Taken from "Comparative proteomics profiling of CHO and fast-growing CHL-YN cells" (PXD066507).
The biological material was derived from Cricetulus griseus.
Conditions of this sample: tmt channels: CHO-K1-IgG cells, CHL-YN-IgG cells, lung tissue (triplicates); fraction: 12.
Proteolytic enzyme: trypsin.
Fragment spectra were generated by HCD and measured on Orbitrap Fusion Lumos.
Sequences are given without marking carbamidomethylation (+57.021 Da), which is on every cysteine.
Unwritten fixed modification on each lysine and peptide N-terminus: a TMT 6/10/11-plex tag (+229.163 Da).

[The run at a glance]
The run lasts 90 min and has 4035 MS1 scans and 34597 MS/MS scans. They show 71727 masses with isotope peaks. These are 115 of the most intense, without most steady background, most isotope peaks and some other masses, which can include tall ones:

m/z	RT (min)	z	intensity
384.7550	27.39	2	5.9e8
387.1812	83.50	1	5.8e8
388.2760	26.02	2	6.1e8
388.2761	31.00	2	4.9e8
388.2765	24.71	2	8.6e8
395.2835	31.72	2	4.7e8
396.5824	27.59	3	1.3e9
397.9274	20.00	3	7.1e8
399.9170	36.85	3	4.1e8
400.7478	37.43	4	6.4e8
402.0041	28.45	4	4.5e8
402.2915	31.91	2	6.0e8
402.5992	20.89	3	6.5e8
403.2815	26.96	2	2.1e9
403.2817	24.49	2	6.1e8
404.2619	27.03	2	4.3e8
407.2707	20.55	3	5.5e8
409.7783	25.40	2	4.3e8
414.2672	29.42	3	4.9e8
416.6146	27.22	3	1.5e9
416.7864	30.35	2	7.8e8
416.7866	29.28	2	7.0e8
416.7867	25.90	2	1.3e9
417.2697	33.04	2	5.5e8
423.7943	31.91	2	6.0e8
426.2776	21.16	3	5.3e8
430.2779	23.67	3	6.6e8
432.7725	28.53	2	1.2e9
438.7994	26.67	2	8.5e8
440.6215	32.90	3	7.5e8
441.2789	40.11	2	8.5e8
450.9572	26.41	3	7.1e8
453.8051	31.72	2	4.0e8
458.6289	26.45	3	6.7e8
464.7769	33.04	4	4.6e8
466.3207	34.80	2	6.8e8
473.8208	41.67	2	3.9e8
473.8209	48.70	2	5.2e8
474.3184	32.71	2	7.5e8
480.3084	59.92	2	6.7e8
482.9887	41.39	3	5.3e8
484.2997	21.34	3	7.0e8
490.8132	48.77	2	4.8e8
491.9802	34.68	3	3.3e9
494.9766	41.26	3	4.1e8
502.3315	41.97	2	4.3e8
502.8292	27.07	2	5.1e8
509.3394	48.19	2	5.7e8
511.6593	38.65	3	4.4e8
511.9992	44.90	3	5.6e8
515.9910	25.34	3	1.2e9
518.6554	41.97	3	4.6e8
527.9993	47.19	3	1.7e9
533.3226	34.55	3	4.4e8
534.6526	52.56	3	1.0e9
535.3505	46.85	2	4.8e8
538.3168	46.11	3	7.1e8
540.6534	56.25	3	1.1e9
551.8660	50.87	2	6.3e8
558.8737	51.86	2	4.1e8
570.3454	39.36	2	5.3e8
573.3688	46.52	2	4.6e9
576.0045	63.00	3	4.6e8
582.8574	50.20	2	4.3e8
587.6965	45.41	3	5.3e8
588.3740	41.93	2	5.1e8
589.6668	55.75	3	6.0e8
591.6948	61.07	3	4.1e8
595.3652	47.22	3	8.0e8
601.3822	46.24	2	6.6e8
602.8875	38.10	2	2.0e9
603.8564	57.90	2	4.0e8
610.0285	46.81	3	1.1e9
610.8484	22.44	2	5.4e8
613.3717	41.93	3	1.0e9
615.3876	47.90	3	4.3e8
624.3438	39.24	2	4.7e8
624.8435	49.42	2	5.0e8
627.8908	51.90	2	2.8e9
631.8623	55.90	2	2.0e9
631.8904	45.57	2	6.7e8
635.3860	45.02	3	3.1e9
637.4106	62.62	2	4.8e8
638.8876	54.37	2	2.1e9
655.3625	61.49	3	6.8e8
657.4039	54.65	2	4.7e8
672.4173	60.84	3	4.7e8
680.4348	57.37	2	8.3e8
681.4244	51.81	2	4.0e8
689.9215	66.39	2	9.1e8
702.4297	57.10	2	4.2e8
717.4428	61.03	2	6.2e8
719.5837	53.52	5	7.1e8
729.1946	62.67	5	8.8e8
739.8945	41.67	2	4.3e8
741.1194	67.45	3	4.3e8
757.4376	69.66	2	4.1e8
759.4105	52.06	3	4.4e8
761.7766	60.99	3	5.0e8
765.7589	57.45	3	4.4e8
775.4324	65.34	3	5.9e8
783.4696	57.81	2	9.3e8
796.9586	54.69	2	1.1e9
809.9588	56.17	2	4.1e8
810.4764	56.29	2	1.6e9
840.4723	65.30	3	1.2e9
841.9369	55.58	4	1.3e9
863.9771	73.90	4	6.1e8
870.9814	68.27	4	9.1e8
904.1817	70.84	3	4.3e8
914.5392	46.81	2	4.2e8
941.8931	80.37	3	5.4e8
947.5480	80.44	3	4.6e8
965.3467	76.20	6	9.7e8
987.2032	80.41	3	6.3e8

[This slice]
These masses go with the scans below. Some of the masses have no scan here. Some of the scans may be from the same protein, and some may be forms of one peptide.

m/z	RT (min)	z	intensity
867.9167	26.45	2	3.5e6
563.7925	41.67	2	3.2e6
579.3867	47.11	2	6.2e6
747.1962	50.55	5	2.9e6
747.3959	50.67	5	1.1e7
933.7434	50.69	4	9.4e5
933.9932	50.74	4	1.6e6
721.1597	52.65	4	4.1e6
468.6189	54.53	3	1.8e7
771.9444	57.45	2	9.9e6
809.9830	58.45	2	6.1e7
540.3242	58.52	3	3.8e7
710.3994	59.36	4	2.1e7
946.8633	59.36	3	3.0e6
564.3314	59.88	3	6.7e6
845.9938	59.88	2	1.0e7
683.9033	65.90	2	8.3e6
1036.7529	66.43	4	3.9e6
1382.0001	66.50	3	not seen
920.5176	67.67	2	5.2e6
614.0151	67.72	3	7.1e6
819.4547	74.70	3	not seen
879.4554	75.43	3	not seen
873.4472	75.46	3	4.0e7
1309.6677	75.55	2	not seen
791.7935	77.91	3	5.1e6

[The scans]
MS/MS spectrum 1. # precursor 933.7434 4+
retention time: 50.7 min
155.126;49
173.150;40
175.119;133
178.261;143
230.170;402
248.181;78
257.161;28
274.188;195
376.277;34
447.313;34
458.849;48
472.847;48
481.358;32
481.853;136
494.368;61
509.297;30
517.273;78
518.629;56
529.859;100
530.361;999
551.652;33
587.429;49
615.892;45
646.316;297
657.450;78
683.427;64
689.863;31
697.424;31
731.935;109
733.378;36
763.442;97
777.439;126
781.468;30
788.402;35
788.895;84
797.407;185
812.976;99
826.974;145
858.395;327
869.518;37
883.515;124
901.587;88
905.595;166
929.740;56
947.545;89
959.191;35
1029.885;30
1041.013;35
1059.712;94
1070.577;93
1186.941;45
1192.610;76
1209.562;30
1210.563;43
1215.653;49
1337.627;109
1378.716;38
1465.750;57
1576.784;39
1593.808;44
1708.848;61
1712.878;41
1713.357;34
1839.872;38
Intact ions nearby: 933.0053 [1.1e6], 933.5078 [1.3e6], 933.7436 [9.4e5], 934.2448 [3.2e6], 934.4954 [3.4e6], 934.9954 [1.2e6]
ID: KKNGNYCVLQMDQSYKPDENEVR 99%
Source protein: Bifunctional purine biosynthesis protein ATIC (Atic, G3I1V4)
Peaks accounted for: y1 (175.119); tag ion (230.170); y2-NH3 (257.161); y2 (274.188); b2++ (472.847); y4 (517.273); b1 (587.429); y5 (646.316); y9++ (689.863); y10++ (733.378); y11-H2O++ (788.402); y11-NH3++ (788.895); y11++ (797.407); y7 (858.395); y15++ (1041.013); y8 (1215.653); y20++ (1337.627); y9 (1378.716); y10 (1465.750); y11-NH3 (1576.784); y11 (1593.808); y12 (1708.848); y13 (1839.872)

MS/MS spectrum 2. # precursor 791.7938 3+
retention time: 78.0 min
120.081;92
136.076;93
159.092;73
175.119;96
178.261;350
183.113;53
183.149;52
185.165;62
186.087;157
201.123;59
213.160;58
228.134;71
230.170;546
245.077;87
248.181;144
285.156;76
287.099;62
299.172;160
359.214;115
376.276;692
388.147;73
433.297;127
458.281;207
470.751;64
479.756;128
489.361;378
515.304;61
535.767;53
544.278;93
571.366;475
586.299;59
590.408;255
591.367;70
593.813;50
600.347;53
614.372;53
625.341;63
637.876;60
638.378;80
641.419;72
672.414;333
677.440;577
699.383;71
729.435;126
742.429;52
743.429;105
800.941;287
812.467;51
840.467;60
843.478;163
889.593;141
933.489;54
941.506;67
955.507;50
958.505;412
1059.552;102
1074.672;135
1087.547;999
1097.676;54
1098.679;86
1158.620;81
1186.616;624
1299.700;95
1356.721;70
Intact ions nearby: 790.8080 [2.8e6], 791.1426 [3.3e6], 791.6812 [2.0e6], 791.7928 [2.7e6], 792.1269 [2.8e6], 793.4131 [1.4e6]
ID: EVLTGNDEVIGQVLSTLK 99%
Source protein: V-type proton ATPase subunit S1 (Atp6ap1, A0A8C2M6J7)
Peaks accounted for: int. LS-H2O (183.113); int. VL-CO (185.165); int. GQ (186.087); int. LS (201.123); int. VL (213.160); int. QV (228.134); tag ion (230.170); int. DE (245.077); int. GQV (285.156); int. GND (287.099); int. IGQ (299.172); b1 (359.214); y1 (376.276); int. TGND (388.147); b2 (458.281); y2 (489.361); b3 (571.366); y3 (590.408); b4 (672.414); y4 (677.440); b5 (729.435); b6 (843.478); y6 (889.593); b7 (958.505); a8 (1059.552); y8 (1074.672); b8 (1087.547); a9 (1158.620); b9 (1186.616); b10 (1299.700); b11 (1356.721)

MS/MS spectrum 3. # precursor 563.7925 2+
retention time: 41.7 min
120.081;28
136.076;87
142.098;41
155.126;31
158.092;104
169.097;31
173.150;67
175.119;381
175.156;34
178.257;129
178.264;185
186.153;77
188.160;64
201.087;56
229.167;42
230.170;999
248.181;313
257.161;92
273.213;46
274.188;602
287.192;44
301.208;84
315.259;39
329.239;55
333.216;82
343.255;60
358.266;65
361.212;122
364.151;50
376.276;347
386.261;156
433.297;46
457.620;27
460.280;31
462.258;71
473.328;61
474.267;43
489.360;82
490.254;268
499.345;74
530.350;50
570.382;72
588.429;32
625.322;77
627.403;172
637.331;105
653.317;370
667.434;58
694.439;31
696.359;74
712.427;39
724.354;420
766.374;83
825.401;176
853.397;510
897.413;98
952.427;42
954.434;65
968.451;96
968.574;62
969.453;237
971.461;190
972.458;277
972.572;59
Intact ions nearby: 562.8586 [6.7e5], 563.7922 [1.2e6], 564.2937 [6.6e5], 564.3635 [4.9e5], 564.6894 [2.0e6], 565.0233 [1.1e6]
ID: MEYAEVR 99%
Source protein: Geranylgeranyl transferase type-2 subunit alpha (Rabggta, G3HDD1)
Peaks accounted for: Y immonium (136.076); y1-NH3 (158.092); y1 (175.119); tag ion (230.170); y2-NH3 (257.161); y2 (274.188); a1 (333.216); b1 (361.212); int. EYA (364.151); a2 (462.258); y4 (474.267); b2 (490.254); a3 (625.322); y5 (637.331); b3 (653.317); a4 (696.359); b4 (724.354); y6 (766.374); a5 (825.401); b5 (853.397)

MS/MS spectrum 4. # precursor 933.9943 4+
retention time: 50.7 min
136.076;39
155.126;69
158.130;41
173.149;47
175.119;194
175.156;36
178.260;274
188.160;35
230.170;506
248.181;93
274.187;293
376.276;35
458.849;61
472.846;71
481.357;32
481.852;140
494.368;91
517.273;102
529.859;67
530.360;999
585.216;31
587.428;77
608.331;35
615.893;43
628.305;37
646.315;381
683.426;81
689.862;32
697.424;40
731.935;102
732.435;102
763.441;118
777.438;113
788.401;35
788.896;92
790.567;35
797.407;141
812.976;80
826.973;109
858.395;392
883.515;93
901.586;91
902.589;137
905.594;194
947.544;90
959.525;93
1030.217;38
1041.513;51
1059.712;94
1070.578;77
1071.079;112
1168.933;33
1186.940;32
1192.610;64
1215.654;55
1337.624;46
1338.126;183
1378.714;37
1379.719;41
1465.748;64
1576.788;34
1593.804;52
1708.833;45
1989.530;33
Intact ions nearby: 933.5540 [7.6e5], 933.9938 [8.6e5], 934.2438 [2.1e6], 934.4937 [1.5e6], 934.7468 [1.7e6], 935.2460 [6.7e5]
Relative to scan 1, the neutral mass is about 1.00 Da heavier. Recurring here: that scan's y8, y9, y9++, y10, y11, y11++, y12 and y20++.
ID: KKN(+0.98)GNYCVLQMDQSYKPDENEVR 99%
Source protein: Bifunctional purine biosynthesis protein ATIC (Atic, G3I1V4)
Peaks accounted for: Y immonium (136.076); y1 (175.119); tag ion (230.170); y2 (274.187); b2++ (472.846); y4 (517.273); b3++ (530.360); int. PDENE (585.216); b1 (587.428); y8++ (608.331); b5++ (615.893); y5-H2O (628.305); y5 (646.315); y9++ (689.862); b6++ (697.424); b7++ (777.438); y11-H2O++ (788.401); y11-NH3++ (788.896); y11++ (797.407); b8++ (826.973); y7 (858.395); b9++ (883.515); b10++ (947.544); b3 (1059.712); b12++ (1070.578); b12++ isotope (1071.079); b22+++ (1186.940); y8 (1215.654); y20++ (1337.624); y9 (1378.714); y9 isotope (1379.719); y10 (1465.748); y11-NH3 (1576.788); y11 (1593.804); y12 (1708.833)

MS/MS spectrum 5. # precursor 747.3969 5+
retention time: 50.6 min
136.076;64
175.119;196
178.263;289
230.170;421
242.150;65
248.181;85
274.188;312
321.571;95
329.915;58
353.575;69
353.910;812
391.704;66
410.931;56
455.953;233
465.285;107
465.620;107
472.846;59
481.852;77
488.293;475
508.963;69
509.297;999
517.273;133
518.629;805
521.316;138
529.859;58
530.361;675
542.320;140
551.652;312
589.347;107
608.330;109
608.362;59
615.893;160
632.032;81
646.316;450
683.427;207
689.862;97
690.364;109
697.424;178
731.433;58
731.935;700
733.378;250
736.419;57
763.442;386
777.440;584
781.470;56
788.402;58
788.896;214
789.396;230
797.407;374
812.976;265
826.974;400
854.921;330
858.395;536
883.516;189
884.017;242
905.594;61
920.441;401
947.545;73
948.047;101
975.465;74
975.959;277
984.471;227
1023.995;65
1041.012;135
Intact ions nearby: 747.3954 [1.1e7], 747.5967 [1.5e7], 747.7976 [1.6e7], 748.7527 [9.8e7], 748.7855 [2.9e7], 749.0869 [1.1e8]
Same neutral mass as scan 4, in a different charge state and at about the same time. The peaks in common include scan 4's y1, y2, y4, y5, y7, y8++, y9++ and y11++.
ID: KKN(+0.98)GNYCVLQMDQSYKPDENEVR 98%
Source protein: Bifunctional purine biosynthesis protein ATIC (Atic, G3I1V4)
Peaks accounted for: Y immonium (136.076); y1 (175.119); tag ion (230.170); int. LQ (242.150); y2 (274.188); b3+++ (353.910); b5+++ (410.931); b6+++ (465.285); b6+++ isotope (465.620); b2++ (472.846); y4 (517.273); b7+++ (518.629); b3++ (530.361); b8+++ (551.652); b9+++ (589.347); y8++ (608.330); int. SYK (608.362); b5++ (615.893); b10+++ (632.032); y5 (646.316); y9++ (689.862); y9++ isotope (690.364); b6++ (697.424); y10++ (733.378); int. QSYK (736.419); b7++ (777.440); y11-H2O++ (788.402); y11-NH3++ (788.896); y11-NH3++ isotope (789.396); y11++ (797.407); b8++ (826.974); y12++ (854.921); y7 (858.395); b9++ (883.516); b9++ isotope (884.017); y13++ (920.441); b10++ (947.545); b10++ isotope (948.047); y14-H2O++ (975.465); y14-NH3++ (975.959); y14++ (984.471); y15++ (1041.012)

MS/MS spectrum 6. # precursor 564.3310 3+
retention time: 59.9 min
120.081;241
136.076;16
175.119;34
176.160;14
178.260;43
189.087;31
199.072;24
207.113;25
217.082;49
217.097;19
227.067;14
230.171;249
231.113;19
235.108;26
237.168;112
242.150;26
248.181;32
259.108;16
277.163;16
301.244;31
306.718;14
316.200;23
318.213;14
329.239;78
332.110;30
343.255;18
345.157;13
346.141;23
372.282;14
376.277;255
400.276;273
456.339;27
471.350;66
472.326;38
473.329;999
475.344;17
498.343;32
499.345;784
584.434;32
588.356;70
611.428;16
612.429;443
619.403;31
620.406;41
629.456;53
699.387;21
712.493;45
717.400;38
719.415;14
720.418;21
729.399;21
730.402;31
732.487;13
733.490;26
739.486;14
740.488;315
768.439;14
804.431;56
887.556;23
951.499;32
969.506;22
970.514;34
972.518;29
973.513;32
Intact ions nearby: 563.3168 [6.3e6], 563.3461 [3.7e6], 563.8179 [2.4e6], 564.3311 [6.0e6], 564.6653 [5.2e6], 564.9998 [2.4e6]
ID: VAVIQFSEDPK 99%
Source protein: Collagen alpha-3(VI) chain (LOC103164567, A0A9J7GSS1)
Peaks accounted for: F immonium (120.081); int. SE-CO (189.087); int. SE-H2O (199.072); int. FS-CO (207.113); int. SE (217.082); int. FS-H2O (217.097); tag ion (230.171); int. FS (235.108); y2++ (237.168); int. IQ (242.150); a1 (301.244); b1 (329.239); int. SED (332.110); a2 (372.282); y1 (376.277); b2 (400.276); a3 (471.350); y2 (473.329); b3 (499.345); a4 (584.434); y3 (588.356); b4 (612.429); y4-H2O (699.387); a5 (712.493); y4 (717.400); b5 (740.488); y5 (804.431); b6 (887.556); y6 (951.499)

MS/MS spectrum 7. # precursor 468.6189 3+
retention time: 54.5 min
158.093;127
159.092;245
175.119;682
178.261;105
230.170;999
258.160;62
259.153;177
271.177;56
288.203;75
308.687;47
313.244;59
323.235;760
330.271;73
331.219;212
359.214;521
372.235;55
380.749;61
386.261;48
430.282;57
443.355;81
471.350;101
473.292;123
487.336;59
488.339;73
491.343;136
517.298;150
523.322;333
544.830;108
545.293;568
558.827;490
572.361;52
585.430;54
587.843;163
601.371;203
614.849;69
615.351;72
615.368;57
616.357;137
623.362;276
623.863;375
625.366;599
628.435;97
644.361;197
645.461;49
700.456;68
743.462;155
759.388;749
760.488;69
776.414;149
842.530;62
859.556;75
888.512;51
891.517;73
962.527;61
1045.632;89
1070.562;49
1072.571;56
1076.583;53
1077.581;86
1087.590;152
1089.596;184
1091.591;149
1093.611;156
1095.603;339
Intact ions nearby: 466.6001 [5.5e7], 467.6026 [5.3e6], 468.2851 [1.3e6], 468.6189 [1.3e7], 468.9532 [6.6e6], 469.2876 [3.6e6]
ID: EWVDKLR 99%
Source protein: Bifunctional purine biosynthesis protein ATIC (Atic, G3I1V4)
Peaks accounted for: y1-NH3 (158.093); W immonium (159.092); y1 (175.119); tag ion (230.170); y2-NH3 (271.177); y2 (288.203); y3++ (323.235); a1 (331.219); b1 (359.214); y4-NH3++ (372.235); y4++ (380.749); y5++ (430.282); int. KL-CO (443.355); int. KL (471.350); int. DK (473.292); a2 (517.298); y6++ (523.322); b2 (545.293); b5++ (558.827); int. VDK (572.361); b6++ (615.368); y3-NH3 (628.435); b3 (644.361); y3 (645.461); y4-NH3 (743.462); b4 (759.388); y4 (760.488); y5-NH3 (842.530); y5 (859.556); y6 (1045.632)

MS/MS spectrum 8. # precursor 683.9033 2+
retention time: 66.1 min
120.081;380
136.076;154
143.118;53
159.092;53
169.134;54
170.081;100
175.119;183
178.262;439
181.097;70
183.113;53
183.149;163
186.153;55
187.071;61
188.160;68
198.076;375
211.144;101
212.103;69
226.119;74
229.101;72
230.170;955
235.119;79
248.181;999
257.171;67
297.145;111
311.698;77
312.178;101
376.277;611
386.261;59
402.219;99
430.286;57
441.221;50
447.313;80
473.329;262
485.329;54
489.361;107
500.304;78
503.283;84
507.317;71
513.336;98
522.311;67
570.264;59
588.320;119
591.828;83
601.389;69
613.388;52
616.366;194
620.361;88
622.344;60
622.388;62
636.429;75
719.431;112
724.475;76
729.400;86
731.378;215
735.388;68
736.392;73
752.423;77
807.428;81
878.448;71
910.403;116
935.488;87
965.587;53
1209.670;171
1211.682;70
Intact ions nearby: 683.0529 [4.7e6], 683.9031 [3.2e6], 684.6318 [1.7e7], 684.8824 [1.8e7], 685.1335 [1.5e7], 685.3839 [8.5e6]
ID: GDLTDFLK 40%
Source protein: Collagen alpha-3(VI) chain (LOC103164567, A0A9J7GSS1), if the peptide is right
Peaks accounted for: F immonium (120.081); tag ion (230.170); y1 (376.277); b2 (402.219); y2 (489.361); y3 (636.429); b5 (731.378); b6 (878.448); y6 (965.587)

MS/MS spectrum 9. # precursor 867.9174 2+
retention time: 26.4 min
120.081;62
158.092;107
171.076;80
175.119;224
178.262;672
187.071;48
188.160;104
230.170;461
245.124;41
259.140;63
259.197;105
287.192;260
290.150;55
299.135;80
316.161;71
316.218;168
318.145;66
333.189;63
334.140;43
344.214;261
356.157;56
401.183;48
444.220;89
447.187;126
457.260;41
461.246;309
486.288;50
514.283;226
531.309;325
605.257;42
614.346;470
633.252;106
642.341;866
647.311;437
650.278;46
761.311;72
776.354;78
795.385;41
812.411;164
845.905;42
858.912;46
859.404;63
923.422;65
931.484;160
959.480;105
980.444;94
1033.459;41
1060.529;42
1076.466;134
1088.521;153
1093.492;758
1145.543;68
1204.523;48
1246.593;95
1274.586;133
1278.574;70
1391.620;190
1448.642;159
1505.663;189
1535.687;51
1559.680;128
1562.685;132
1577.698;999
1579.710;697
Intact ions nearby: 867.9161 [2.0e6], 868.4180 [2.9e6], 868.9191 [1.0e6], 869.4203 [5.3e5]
ID: GGP(+15.99)GQP(+15.99)GFEGEQGTR 90%
Source protein: Collagen alpha-3(VI) chain (LOC103164567, A0A9J7GSS1)
Peaks accounted for: F immonium (120.081); y1-NH3 (158.092); int. GP(+15.99) (171.076); y1 (175.119); int. EG (187.071); tag ion (230.170); y2-NH3 (259.140); a1 (259.197); b1 (287.192); int. P(+15.99)GQ (299.135); y3-NH3 (316.161); a2 (316.218); int. P(+15.99)GF (318.145); y3 (333.189); int. GFE (334.140); b2 (344.214); int. GP(+15.99)GQ (356.157); y4-NH3 (444.220); int. P(+15.99)GFE (447.187); b3 (457.260); y4 (461.246); a4 (486.288); b4 (514.283); a5 (614.346); int. P(+15.99)GFEGE (633.252); b5 (642.341); y6 (647.311); y7 (776.354); b7-NH3 (795.385); b7 (812.411); parent-H2O++ (858.912); parent-NH3++ (859.404); y8 (923.422); a8 (931.484); b8 (959.480); y9 (980.444); a9 (1060.529); y10-NH3 (1076.466); b9 (1088.521); y10 (1093.492); b10 (1145.543); y11-NH3 (1204.523); a11 (1246.593); b11 (1274.586); y12 (1278.574); y13 (1391.620); y14 (1448.642)

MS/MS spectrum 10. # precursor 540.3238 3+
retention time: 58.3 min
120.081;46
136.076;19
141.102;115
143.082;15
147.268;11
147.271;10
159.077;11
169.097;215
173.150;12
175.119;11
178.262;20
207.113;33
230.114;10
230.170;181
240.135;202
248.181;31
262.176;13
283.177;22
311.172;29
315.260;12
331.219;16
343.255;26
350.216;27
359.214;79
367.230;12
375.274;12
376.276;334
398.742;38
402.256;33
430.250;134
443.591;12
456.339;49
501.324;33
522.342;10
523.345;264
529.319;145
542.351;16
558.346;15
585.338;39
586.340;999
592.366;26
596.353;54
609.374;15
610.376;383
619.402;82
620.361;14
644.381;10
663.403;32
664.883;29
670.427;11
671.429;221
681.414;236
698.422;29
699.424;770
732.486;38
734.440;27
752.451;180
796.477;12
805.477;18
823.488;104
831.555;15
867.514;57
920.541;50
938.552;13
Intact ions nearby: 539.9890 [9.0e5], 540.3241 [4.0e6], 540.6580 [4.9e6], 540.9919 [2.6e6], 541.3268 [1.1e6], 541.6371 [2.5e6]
ID: EAVGIPAAASFK 99%
Source protein: Bifunctional purine biosynthesis protein ATIC (Atic, G3I1V4)
Peaks accounted for: F immonium (120.081); int. PA-CO (141.102); int. AA (143.082); int. AS (159.077); int. PA (169.097); int. AAS (230.114); tag ion (230.170); int. PAA (240.135); y2++ (262.176); int. PAAA (311.172); a1 (331.219); b1 (359.214); y1 (376.276); a2 (402.256); b2 (430.250); a3 (501.324); y2 (523.345); b3 (529.319); a4 (558.346); b4 (586.340); y3-H2O (592.366); y3 (610.376); y4-H2O (663.403); a5 (671.429); y4 (681.414); b5 (699.424); y5-H2O (734.440); y5 (752.451); b6 (796.477); y6-H2O (805.477); y6 (823.488); b7 (867.514); y7 (920.541); b8 (938.552)

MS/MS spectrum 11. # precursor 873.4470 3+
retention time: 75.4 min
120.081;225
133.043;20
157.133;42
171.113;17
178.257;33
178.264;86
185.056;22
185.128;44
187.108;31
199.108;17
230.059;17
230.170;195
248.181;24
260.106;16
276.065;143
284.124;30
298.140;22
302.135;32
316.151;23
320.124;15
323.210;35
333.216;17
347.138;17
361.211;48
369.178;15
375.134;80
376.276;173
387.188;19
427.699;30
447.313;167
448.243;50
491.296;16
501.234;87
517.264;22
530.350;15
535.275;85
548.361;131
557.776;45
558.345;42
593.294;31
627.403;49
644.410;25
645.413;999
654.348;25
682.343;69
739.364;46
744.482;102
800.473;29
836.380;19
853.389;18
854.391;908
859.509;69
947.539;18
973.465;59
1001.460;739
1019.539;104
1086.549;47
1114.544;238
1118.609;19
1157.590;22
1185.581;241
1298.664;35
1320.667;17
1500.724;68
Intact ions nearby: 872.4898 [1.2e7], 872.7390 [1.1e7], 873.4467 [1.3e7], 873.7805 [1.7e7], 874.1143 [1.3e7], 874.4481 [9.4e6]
ID: MSSFGDFIALSDVCDVPTAK 99%
Source protein: Bifunctional purine biosynthesis protein ATIC (Atic, G3I1V4)
Peaks accounted for: F immonium (120.081); C(cam) immonium (133.043); int. IA-CO (157.133); int. PT-CO (171.113); int. IA (185.128); int. PT (199.108); tag ion (230.170); int. VC (260.106); int. CD (276.065); int. SDV-H2O (284.124); int. LSD-H2O (298.140); int. SDV (302.135); int. LSD (316.151); int. FGD (320.124); y4++ (323.210); a1 (333.216); b1 (361.211); int. DVC (375.134); y1 (376.276); int. ALSD (387.188); y2 (447.313); b2 (448.243); b3-H2O (517.264); y3-H2O (530.350); b3 (535.275); y3 (548.361); y4-H2O (627.403); y4 (645.413); a4 (654.348); b4 (682.343); b5 (739.364); y5 (744.482); b6-H2O (836.380); b6 (854.391); y6 (859.509); a7 (973.465); b7 (1001.460); y7 (1019.539); a8 (1086.549); b8 (1114.544); y8 (1118.609); a9 (1157.590); b9 (1185.581); b10 (1298.664); y10 (1320.667); b12 (1500.724)

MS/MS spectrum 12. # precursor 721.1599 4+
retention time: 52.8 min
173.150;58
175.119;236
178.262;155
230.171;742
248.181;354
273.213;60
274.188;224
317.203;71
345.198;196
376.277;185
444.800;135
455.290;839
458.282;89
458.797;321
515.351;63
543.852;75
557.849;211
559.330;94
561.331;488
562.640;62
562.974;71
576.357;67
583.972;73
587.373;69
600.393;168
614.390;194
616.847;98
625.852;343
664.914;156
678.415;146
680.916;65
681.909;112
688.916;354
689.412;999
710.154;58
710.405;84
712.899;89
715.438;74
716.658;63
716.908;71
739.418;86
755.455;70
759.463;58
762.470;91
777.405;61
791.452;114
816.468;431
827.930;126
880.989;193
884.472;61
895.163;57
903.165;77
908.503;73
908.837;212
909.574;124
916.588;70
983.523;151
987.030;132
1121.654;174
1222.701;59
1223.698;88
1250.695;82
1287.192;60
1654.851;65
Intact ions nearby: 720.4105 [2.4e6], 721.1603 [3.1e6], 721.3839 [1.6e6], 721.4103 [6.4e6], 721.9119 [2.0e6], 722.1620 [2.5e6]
ID: DLTKPTITTSDEPDTLYKR 99%
Source protein: Small ribosomal subunit protein uS10m (Mrps10, G3HR54)
Peaks accounted for: y1 (175.119); tag ion (230.171); a1 (317.203); b1 (345.198); y5++ (455.290); b2 (458.282); b4++ (458.797); y2-NH3 (515.351); b6++ (557.849); b3 (559.330); y7++ (561.331); b7++ (614.390); y8-H2O++ (616.847); y8++ (625.852); b8++ (664.914); y3-NH3 (678.415); b9++ (715.438); parent-H2O++++ (716.658); parent-NH3++++ (716.908); y11++ (777.405); b11++ (816.468); y12++ (827.930); b12++ (880.989); y13++ (884.472); b18+++ (903.165); y5 (909.574); b4 (916.588); y15++ (983.523); b14++ (987.030); y7 (1121.654); y8 (1250.695); y12 (1654.851)

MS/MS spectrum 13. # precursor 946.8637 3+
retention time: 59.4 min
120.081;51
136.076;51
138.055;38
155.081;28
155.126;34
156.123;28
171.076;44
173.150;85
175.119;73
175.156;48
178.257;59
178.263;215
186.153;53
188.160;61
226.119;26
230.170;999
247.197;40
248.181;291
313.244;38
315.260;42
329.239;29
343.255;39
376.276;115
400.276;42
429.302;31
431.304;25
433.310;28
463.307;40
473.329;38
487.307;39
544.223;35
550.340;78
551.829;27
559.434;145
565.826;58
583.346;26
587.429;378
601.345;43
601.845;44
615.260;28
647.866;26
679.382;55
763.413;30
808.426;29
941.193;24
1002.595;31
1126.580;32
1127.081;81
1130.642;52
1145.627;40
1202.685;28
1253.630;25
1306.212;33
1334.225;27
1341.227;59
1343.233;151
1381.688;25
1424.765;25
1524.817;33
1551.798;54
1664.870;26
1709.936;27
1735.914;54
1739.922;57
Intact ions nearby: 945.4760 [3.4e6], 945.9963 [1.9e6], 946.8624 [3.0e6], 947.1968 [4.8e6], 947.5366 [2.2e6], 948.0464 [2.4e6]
ID: KPMWEALTEEKEESKS 99%
Source protein: Small ribosomal subunit protein uS10m (Mrps10, G3HR54)
Peaks accounted for: tag ion (230.170); y2 (463.307); int. PMWE (544.223); y3 (550.340); a1 (559.434); b5++ (565.826); y6++ (583.346); b1 (587.429); b6++ (601.345); b6++ isotope (601.845); int. PMWEA (615.260); y7++ (647.866); y4 (679.382); y5 (808.426); parent-NH3+++ (941.193); y15++ (1126.580); y15++ isotope (1127.081); b5 (1130.642); y9 (1524.817)

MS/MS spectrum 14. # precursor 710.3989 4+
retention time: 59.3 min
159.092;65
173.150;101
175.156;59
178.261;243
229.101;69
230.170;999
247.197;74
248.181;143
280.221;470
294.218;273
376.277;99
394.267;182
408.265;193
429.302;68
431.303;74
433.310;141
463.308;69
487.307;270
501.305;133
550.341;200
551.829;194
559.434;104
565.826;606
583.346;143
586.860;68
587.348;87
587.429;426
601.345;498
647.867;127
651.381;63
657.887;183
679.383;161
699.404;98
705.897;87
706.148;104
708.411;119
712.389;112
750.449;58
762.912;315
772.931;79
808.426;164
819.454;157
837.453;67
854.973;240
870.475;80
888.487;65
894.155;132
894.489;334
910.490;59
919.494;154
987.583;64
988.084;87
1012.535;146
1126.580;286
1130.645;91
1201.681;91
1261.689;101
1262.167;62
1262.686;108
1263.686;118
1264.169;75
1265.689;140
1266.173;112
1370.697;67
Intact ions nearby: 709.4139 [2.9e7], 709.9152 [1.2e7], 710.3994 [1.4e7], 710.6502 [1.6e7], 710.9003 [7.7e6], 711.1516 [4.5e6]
The same neutral mass as scan 13, in a different charge state and at about the same time. The peaks in common include that scan's b6++, y2, y3, y4, y5, y6++, y7++ and y15++.
ID: KPMWEALTEEKEESKS 99%
Source protein: Small ribosomal subunit protein uS10m (Mrps10, G3HR54)
Peaks accounted for: W immonium (159.092); int. PM (229.101); tag ion (230.170); b1++ (294.218); b3++ (408.265); y2 (463.308); int. EK (487.307); b4++ (501.305); y3 (550.341); a1 (559.434); b5++ (565.826); y6++ (583.346); b1 (587.429); b6++ (601.345); y7++ (647.867); b7++ (657.887); y4 (679.383); b8-H2O++ (699.404); parent-H2O++++ (705.897); parent-NH3++++ (706.148); b8++ (708.411); y8++ (712.389); y9++ (762.912); b9++ (772.931); y5 (808.426); y10++ (819.454); b10++ (837.453); y11++ (854.973); y12-H2O++ (910.490); y12++ (919.494); y13++ (1012.535); y15++ (1126.580); b5 (1130.645); b6 (1201.681)

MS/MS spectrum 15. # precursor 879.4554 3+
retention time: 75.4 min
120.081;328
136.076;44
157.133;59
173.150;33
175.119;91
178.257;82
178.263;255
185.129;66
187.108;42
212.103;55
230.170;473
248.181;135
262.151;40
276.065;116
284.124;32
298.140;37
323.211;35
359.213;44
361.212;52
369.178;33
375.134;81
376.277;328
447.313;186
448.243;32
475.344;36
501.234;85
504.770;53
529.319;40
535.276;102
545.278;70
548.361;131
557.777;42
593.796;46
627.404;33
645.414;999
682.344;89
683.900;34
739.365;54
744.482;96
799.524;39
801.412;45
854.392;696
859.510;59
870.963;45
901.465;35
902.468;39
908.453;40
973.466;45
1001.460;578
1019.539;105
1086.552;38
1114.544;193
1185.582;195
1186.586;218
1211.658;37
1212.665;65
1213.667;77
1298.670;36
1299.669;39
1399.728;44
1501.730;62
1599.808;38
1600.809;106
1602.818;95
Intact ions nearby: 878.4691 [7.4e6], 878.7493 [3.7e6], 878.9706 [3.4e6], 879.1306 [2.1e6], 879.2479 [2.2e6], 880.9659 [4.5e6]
ID: MSSFGDFIALSDVCDVP(+15.99)TAK picked at isotope +2 85%
Source protein: Bifunctional purine biosynthesis protein ATIC (Atic, G3I1V4)
Peaks accounted for: F immonium (120.081); int. IA-CO (157.133); int. IA (185.129); tag ion (230.170); int. CD (276.065); b1 (361.212); int. DVC (375.134); y1 (376.277); y2 (447.313); b2 (448.243); b3 (535.276); y3 (548.361); b4 (682.344); b5 (739.365); b6 (854.392); a7 (973.466); b7 (1001.460); a8 (1086.552); b8 (1114.544); b9 (1185.582); b9 isotope (1186.586); b10 (1298.670); b10 isotope (1299.669); b13 (1599.808); b13 isotope (1600.809)

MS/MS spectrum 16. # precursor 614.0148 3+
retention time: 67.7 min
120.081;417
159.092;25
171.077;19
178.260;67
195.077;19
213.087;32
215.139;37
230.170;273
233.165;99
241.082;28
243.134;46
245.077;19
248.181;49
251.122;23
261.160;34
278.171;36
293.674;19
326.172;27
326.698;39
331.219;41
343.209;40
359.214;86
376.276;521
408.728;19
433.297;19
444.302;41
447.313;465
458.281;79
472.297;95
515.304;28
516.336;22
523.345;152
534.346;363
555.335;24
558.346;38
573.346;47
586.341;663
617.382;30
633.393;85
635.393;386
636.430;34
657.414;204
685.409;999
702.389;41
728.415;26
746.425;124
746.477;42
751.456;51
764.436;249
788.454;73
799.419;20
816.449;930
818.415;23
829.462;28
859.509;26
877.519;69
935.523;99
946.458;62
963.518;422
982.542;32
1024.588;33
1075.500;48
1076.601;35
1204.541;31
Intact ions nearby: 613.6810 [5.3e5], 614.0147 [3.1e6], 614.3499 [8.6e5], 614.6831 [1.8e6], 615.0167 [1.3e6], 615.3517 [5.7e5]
ID: ELNVMFIETSAK 99%
Source protein: Ras-related protein Rab-6A (Rab6a, A0A8C2MG78)
Peaks accounted for: F immonium (120.081); int. IE-CO (215.139); tag ion (230.170); int. FI-CO (233.165); int. IE (243.134); int. FI (261.160); a1 (331.219); b1 (359.214); y1 (376.276); a2 (444.302); y2 (447.313); b2 (472.297); y3-H2O (516.336); y3 (534.346); a3 (558.346); b3 (586.341); y4-H2O (617.382); y4 (635.393); a4 (657.414); b4 (685.409); y5-H2O (746.425); y5 (764.436); a5 (788.454); b5-NH3 (799.419); b5 (816.449); y6-H2O (859.509); y6 (877.519); a6 (935.523); b6 (963.518); y7 (1024.588); b7 (1076.601)

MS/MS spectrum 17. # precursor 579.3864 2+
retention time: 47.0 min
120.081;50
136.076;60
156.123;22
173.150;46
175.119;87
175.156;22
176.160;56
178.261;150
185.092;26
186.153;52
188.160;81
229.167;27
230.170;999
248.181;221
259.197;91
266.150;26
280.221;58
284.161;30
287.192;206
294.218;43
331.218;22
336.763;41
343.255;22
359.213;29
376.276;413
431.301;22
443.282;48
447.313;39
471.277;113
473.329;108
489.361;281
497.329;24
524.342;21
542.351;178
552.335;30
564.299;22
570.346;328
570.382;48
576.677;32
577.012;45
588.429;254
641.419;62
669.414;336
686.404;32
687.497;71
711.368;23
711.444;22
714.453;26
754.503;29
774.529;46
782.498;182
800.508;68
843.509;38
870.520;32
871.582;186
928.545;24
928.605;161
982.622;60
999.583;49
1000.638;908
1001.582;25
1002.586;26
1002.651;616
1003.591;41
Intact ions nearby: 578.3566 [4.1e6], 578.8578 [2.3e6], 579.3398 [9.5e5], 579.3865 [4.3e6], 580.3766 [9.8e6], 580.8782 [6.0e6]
ID: GPSVVLK 99%
Source protein: Collagen alpha-3(VI) chain (LOC103164567, A0A9J7GSS1)
Peaks accounted for: tag ion (230.170); a1 (259.197); int. PSV-H2O (266.150); int. PSV (284.161); b1 (287.192); y1 (376.276); a3 (443.282); b3 (471.277); y2 (489.361); a4 (542.351); b4-H2O (552.335); b4 (570.346); parent-H2O++ (570.382); y3 (588.429); a5 (641.419); b5 (669.414); y4 (687.497); a6 (754.503); y5 (774.529); b6 (782.498); y6 (871.582)

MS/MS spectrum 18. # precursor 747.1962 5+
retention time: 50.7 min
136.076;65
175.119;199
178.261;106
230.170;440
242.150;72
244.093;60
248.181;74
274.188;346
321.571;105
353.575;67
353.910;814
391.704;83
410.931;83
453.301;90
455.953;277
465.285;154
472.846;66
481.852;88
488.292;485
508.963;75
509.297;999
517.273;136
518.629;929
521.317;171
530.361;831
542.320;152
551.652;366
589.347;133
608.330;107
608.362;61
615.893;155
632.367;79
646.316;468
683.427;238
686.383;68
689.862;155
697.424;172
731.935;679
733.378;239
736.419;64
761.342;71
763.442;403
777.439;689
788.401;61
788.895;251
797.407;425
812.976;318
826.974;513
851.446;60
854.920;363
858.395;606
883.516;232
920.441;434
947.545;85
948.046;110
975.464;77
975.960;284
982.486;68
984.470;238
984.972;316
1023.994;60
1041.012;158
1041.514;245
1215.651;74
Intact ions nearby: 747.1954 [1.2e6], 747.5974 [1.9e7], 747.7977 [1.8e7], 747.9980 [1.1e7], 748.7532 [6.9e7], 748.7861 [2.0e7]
Same neutral mass as scan 1, in a different charge state and at about the same time. The peaks in common include scan 1's y4, y5, y7, y8, y9++, y10++, y11++ and y15++.
ID: KKNGNYCVLQMDQSYKPDENEVR 99%
Source protein: Bifunctional purine biosynthesis protein ATIC (Atic, G3I1V4)
Peaks accounted for: Y immonium (136.076); y1 (175.119); tag ion (230.170); y2 (274.188); b2++ (472.846); y4 (517.273); y8++ (608.330); int. SYK (608.362); y5 (646.316); y9++ (689.862); y10++ (733.378); int. QSYK (736.419); y6 (761.342); y11-H2O++ (788.401); y11-NH3++ (788.895); y11++ (797.407); y12++ (854.920); y7 (858.395); y13++ (920.441); y14-H2O++ (975.464); y14-NH3++ (975.960); y14++ (984.470); y14++ isotope (984.972); y15++ (1041.012); y15++ isotope (1041.514); y8 (1215.651)

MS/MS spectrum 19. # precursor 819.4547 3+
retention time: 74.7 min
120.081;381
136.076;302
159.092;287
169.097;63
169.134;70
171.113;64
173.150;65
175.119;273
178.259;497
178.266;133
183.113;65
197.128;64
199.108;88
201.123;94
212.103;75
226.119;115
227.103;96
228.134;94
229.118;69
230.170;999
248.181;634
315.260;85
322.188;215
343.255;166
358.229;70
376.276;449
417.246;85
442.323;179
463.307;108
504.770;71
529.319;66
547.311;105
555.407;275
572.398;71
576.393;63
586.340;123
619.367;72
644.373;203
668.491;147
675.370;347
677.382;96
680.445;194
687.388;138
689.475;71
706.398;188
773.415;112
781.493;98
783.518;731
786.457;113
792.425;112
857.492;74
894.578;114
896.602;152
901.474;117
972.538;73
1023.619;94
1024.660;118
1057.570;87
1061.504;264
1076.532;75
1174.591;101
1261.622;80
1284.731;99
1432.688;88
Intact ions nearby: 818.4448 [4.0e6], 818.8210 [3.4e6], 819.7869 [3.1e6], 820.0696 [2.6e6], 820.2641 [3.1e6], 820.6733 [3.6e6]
ID: LVLLDLQGNSLCQEGGILER 99%
Source protein: Geranylgeranyl transferase type-2 subunit alpha (Rabggta, G3HDD1)
Peaks accounted for: y1 (175.119); int. GGI (228.134); tag ion (230.170); a1 (315.260); b1 (343.255); y3 (417.246); b2 (442.323); b3 (555.407); y6 (644.373); b4 (668.491); y7 (773.415); b5 (783.518); b6 (896.602); y8 (901.474); b7 (1024.660); y9 (1061.504); y10 (1174.591); y11 (1261.622); y13 (1432.688)
Probable co-eluting peptide: MSVQPTVSLGGFEITPPVVLR [z=3] - b3 (547.311); b4 (675.370); y6 (680.445); y7 (781.493); y8 (894.578); b7 (972.538); y9 (1023.619); y12 (1284.731)

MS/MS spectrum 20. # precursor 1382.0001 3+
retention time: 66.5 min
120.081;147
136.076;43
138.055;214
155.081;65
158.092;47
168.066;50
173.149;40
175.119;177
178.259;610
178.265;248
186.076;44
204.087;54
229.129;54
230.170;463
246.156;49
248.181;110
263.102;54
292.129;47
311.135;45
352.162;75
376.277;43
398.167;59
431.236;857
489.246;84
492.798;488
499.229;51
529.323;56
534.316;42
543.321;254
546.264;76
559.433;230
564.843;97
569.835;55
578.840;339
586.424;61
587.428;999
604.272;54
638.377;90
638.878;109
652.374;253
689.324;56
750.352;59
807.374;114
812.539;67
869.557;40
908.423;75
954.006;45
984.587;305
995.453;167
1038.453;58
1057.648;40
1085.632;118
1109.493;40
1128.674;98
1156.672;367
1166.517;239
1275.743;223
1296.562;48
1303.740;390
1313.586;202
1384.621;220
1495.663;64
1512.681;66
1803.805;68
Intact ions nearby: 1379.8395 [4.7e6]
ID: KPGAGDTAFPGTGGFSATFDYQQAFGNSTGGFDGQAR 99%
Source protein: RNA-binding protein 14 (LOC100757535, A0A061I8L8)
Peaks accounted for: F immonium (120.081); Y immonium (136.076); int. PG (155.081); y1-NH3 (158.092); y1 (175.119); y2-NH3 (229.129); tag ion (230.170); y2 (246.156); int. FD (263.102); int. YQ (292.129); int. PGAGD (398.167); y4 (431.236); b6++ (492.798); b7-H2O++ (534.316); b7++ (543.321); y5 (546.264); a1 (559.433); b8-H2O++ (569.835); b8++ (578.840); b1 (587.428); b9++ (652.374); y7 (750.352); y8 (807.374); b4 (812.539); b5 (869.557); y9 (908.423); b16++ (954.006); b6 (984.587); y10 (995.453); b7 (1085.632); y11 (1109.493); a8 (1128.674); b8 (1156.672); y12 (1166.517); a9 (1275.743); y13-NH3 (1296.562); b9 (1303.740); y13 (1313.586); y14 (1384.621); y15-NH3 (1495.663); y15 (1512.681); y17 (1803.805)

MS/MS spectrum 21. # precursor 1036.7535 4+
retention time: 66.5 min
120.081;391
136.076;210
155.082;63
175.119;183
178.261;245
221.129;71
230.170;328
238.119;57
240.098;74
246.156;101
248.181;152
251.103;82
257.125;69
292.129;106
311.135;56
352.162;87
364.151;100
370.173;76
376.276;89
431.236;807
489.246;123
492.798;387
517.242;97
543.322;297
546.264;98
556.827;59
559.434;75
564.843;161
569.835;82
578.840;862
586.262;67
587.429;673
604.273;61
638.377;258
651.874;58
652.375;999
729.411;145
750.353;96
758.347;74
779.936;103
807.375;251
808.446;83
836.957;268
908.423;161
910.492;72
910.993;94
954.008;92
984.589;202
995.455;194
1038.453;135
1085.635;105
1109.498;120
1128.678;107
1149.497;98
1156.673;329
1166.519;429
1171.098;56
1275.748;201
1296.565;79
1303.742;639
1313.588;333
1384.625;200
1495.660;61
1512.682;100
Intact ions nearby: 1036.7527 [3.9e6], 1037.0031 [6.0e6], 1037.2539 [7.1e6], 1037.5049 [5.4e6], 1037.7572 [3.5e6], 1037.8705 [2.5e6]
The same neutral mass as scan 20, at another charge and at about the same time. The peaks in common include that scan's y8, y9, y10, y11, y12, y13, y14 and y15.
ID: KPGAGDTAFPGTGGFSATFDYQQAFGNSTGGFDGQAR 99%
Source protein: RNA-binding protein 14 (LOC100757535, A0A061I8L8)
Peaks accounted for: F immonium (120.081); Y immonium (136.076); int. PG (155.082); y1 (175.119); tag ion (230.170); y2 (246.156); int. QQ (257.125); int. YQ (292.129); int. TFD (364.151); int. PGTGG (370.173); y4 (431.236); b6++ (492.798); int. PGTGGF (517.242); b7++ (543.322); y5 (546.264); a1 (559.434); b8-H2O++ (569.835); b8++ (578.840); b1 (587.429); b9++ (652.375); b11++ (729.411); y7 (750.353); b12++ (779.936); y8 (807.375); b13++ (808.446); b14++ (836.957); y9 (908.423); b15++ (910.492); b15++ isotope (910.993); b16++ (954.008); b6 (984.589); y10 (995.455); b7 (1085.635); y11 (1109.498); a8 (1128.678); y12-NH3 (1149.497); b8 (1156.673); y12 (1166.519); b20++ (1171.098); a9 (1275.748); y13-NH3 (1296.565); b9 (1303.742); y13 (1313.588); y14 (1384.625); y15-NH3 (1495.660); y15 (1512.682)

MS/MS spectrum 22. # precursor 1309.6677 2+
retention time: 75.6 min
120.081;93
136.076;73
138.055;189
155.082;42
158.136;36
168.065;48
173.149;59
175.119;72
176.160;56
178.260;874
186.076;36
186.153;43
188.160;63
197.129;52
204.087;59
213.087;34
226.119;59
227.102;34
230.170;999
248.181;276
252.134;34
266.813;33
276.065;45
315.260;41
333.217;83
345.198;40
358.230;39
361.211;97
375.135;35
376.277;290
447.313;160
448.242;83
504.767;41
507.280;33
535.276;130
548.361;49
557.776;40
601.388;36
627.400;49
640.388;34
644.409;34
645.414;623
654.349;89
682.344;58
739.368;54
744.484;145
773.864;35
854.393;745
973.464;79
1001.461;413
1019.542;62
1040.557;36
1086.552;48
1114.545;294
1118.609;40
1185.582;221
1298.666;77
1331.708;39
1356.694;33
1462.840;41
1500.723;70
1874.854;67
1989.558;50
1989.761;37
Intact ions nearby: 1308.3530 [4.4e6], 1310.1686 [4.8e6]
The same neutral mass as scan 11, at another charge and at about the same time. The peaks in common include scan 11's b12, y1, y2, y3, y4, y5, y7 and y8.
ID: MSSFGDFIALSDVCDVPTAK 99%
Source protein: Bifunctional purine biosynthesis protein ATIC (Atic, G3I1V4)
Peaks accounted for: F immonium (120.081); int. VP (197.129); tag ion (230.170); int. CD (276.065); a1 (333.217); b1 (361.211); int. DVC (375.135); y1 (376.277); y2 (447.313); b2 (448.242); a3 (507.280); b3 (535.276); y3 (548.361); y4-H2O (627.400); y4 (645.414); a4 (654.349); b4 (682.344); b5 (739.368); y5 (744.484); b6 (854.393); a7 (973.464); b7 (1001.461); y7 (1019.542); a8 (1086.552); b8 (1114.545); y8 (1118.609); b9 (1185.582); b10 (1298.666); b12 (1500.723); b15 (1874.854)

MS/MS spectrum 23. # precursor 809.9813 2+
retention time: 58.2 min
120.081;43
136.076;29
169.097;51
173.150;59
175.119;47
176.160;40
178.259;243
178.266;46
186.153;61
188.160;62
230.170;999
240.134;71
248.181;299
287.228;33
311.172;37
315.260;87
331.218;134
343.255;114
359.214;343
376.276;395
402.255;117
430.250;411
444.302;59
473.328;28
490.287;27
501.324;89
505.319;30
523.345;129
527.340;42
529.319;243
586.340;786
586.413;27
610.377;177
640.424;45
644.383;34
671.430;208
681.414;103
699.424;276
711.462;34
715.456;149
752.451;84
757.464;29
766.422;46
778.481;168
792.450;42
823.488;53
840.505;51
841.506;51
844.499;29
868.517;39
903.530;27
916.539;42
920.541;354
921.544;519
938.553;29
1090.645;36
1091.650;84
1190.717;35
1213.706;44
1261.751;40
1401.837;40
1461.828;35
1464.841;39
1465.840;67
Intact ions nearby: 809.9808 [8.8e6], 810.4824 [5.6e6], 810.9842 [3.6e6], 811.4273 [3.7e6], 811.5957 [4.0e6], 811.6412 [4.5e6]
Same neutral mass as scan 10, at another charge and at about the same time. Recurring here: scan 10's b8, y1, y2, y3, y4, y5, y6 and y7.
ID: EAVGIPAAASFK 99%
Source protein: Bifunctional purine biosynthesis protein ATIC (Atic, G3I1V4)
Peaks accounted for: F immonium (120.081); int. PA (169.097); tag ion (230.170); int. PAA (240.134); int. PAAA (311.172); a1 (331.218); b1 (359.214); y1 (376.276); a2 (402.255); b2 (430.250); a3 (501.324); y2 (523.345); b3 (529.319); b4 (586.340); y3 (610.377); a5 (671.430); y4 (681.414); b5 (699.424); y5 (752.451); y6 (823.488); y7 (920.541); b8 (938.553); y9 (1090.645)

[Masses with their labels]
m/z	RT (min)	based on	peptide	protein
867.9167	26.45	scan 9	GGP(+15.99)GQP(+15.99)GFEGEQGTR	Collagen alpha-3(VI) chain (A0A9J7GSS1)
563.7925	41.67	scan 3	MEYAEVR	Rabggta
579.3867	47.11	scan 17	GPSVVLK	Collagen alpha-3(VI) chain (A0A9J7GSS1)
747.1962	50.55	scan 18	KKNGNYCVLQMDQSYKPDENEVR	Atic
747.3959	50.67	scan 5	KKN(+0.98)GNYCVLQMDQSYKPDENEVR	Atic
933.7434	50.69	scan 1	KKNGNYCVLQMDQSYKPDENEVR	Atic
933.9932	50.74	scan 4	KKN(+0.98)GNYCVLQMDQSYKPDENEVR	Atic
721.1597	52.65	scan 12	DLTKPTITTSDEPDTLYKR	Mrps10
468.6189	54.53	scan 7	EWVDKLR	Atic
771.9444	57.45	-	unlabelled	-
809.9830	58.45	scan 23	EAVGIPAAASFK	Atic
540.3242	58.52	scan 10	EAVGIPAAASFK	Atic
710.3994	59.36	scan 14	KPMWEALTEEKEESKS	Mrps10
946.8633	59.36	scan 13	KPMWEALTEEKEESKS	Mrps10
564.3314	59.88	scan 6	VAVIQFSEDPK	Collagen alpha-3(VI) chain (A0A9J7GSS1)
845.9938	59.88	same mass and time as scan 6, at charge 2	VAVIQFSEDPK	Collagen alpha-3(VI) chain (A0A9J7GSS1)
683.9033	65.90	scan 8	GDLTDFLK (only a guess)	Collagen alpha-3(VI) chain (A0A9J7GSS1), if the peptide is right
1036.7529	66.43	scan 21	KPGAGDTAFPGTGGFSATFDYQQAFGNSTGGFDGQAR	RNA-binding protein 14 (A0A061I8L8)
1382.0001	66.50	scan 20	KPGAGDTAFPGTGGFSATFDYQQAFGNSTGGFDGQAR	RNA-binding protein 14 (A0A061I8L8)
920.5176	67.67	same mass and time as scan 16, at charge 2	ELNVMFIETSAK	Rab6a
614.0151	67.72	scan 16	ELNVMFIETSAK	Rab6a
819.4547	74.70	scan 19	LVLLDLQGNSLCQEGGILER	Rabggta
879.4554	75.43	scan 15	MSSFGDFIALSDVCDVP(+15.99)TAK picked at isotope +2	Atic
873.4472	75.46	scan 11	MSSFGDFIALSDVCDVPTAK	Atic
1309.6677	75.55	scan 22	MSSFGDFIALSDVCDVPTAK	Atic
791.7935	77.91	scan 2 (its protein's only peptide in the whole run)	EVLTGNDEVIGQVLSTLK	Atp6ap1 (rests on one peptide)

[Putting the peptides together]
- Scans 1, 4, 5, 7, 10, 11, 15, 18, 22 and 23: 4 peptides of Bifunctional purine biosynthesis protein ATIC (Atic, G3I1V4). These scans cover residues 255-266, 312-331, 357-379 and 526-532 of its 592 residues.
- Scans 3 and 19: 2 peptides of Geranylgeranyl transferase type-2 subunit alpha (Rabggta, G3HDD1). These scans cover residues 438-444 and 535-554 of its 567 residues.
- Scans 6, 9 and 17: 3 peptides of Collagen alpha-3(VI) chain (LOC103164567, A0A9J7GSS1). These scans cover residues 1147-1153, 1268-1278 and 2212-2226 of its 3263 residues. Scan 8 may belong here too.
- Scans 12, 13 and 14: 2 peptides of Small ribosomal subunit protein uS10m (Mrps10, G3HR54). These scans cover residues 57-75 and 186-201 of its 201 residues.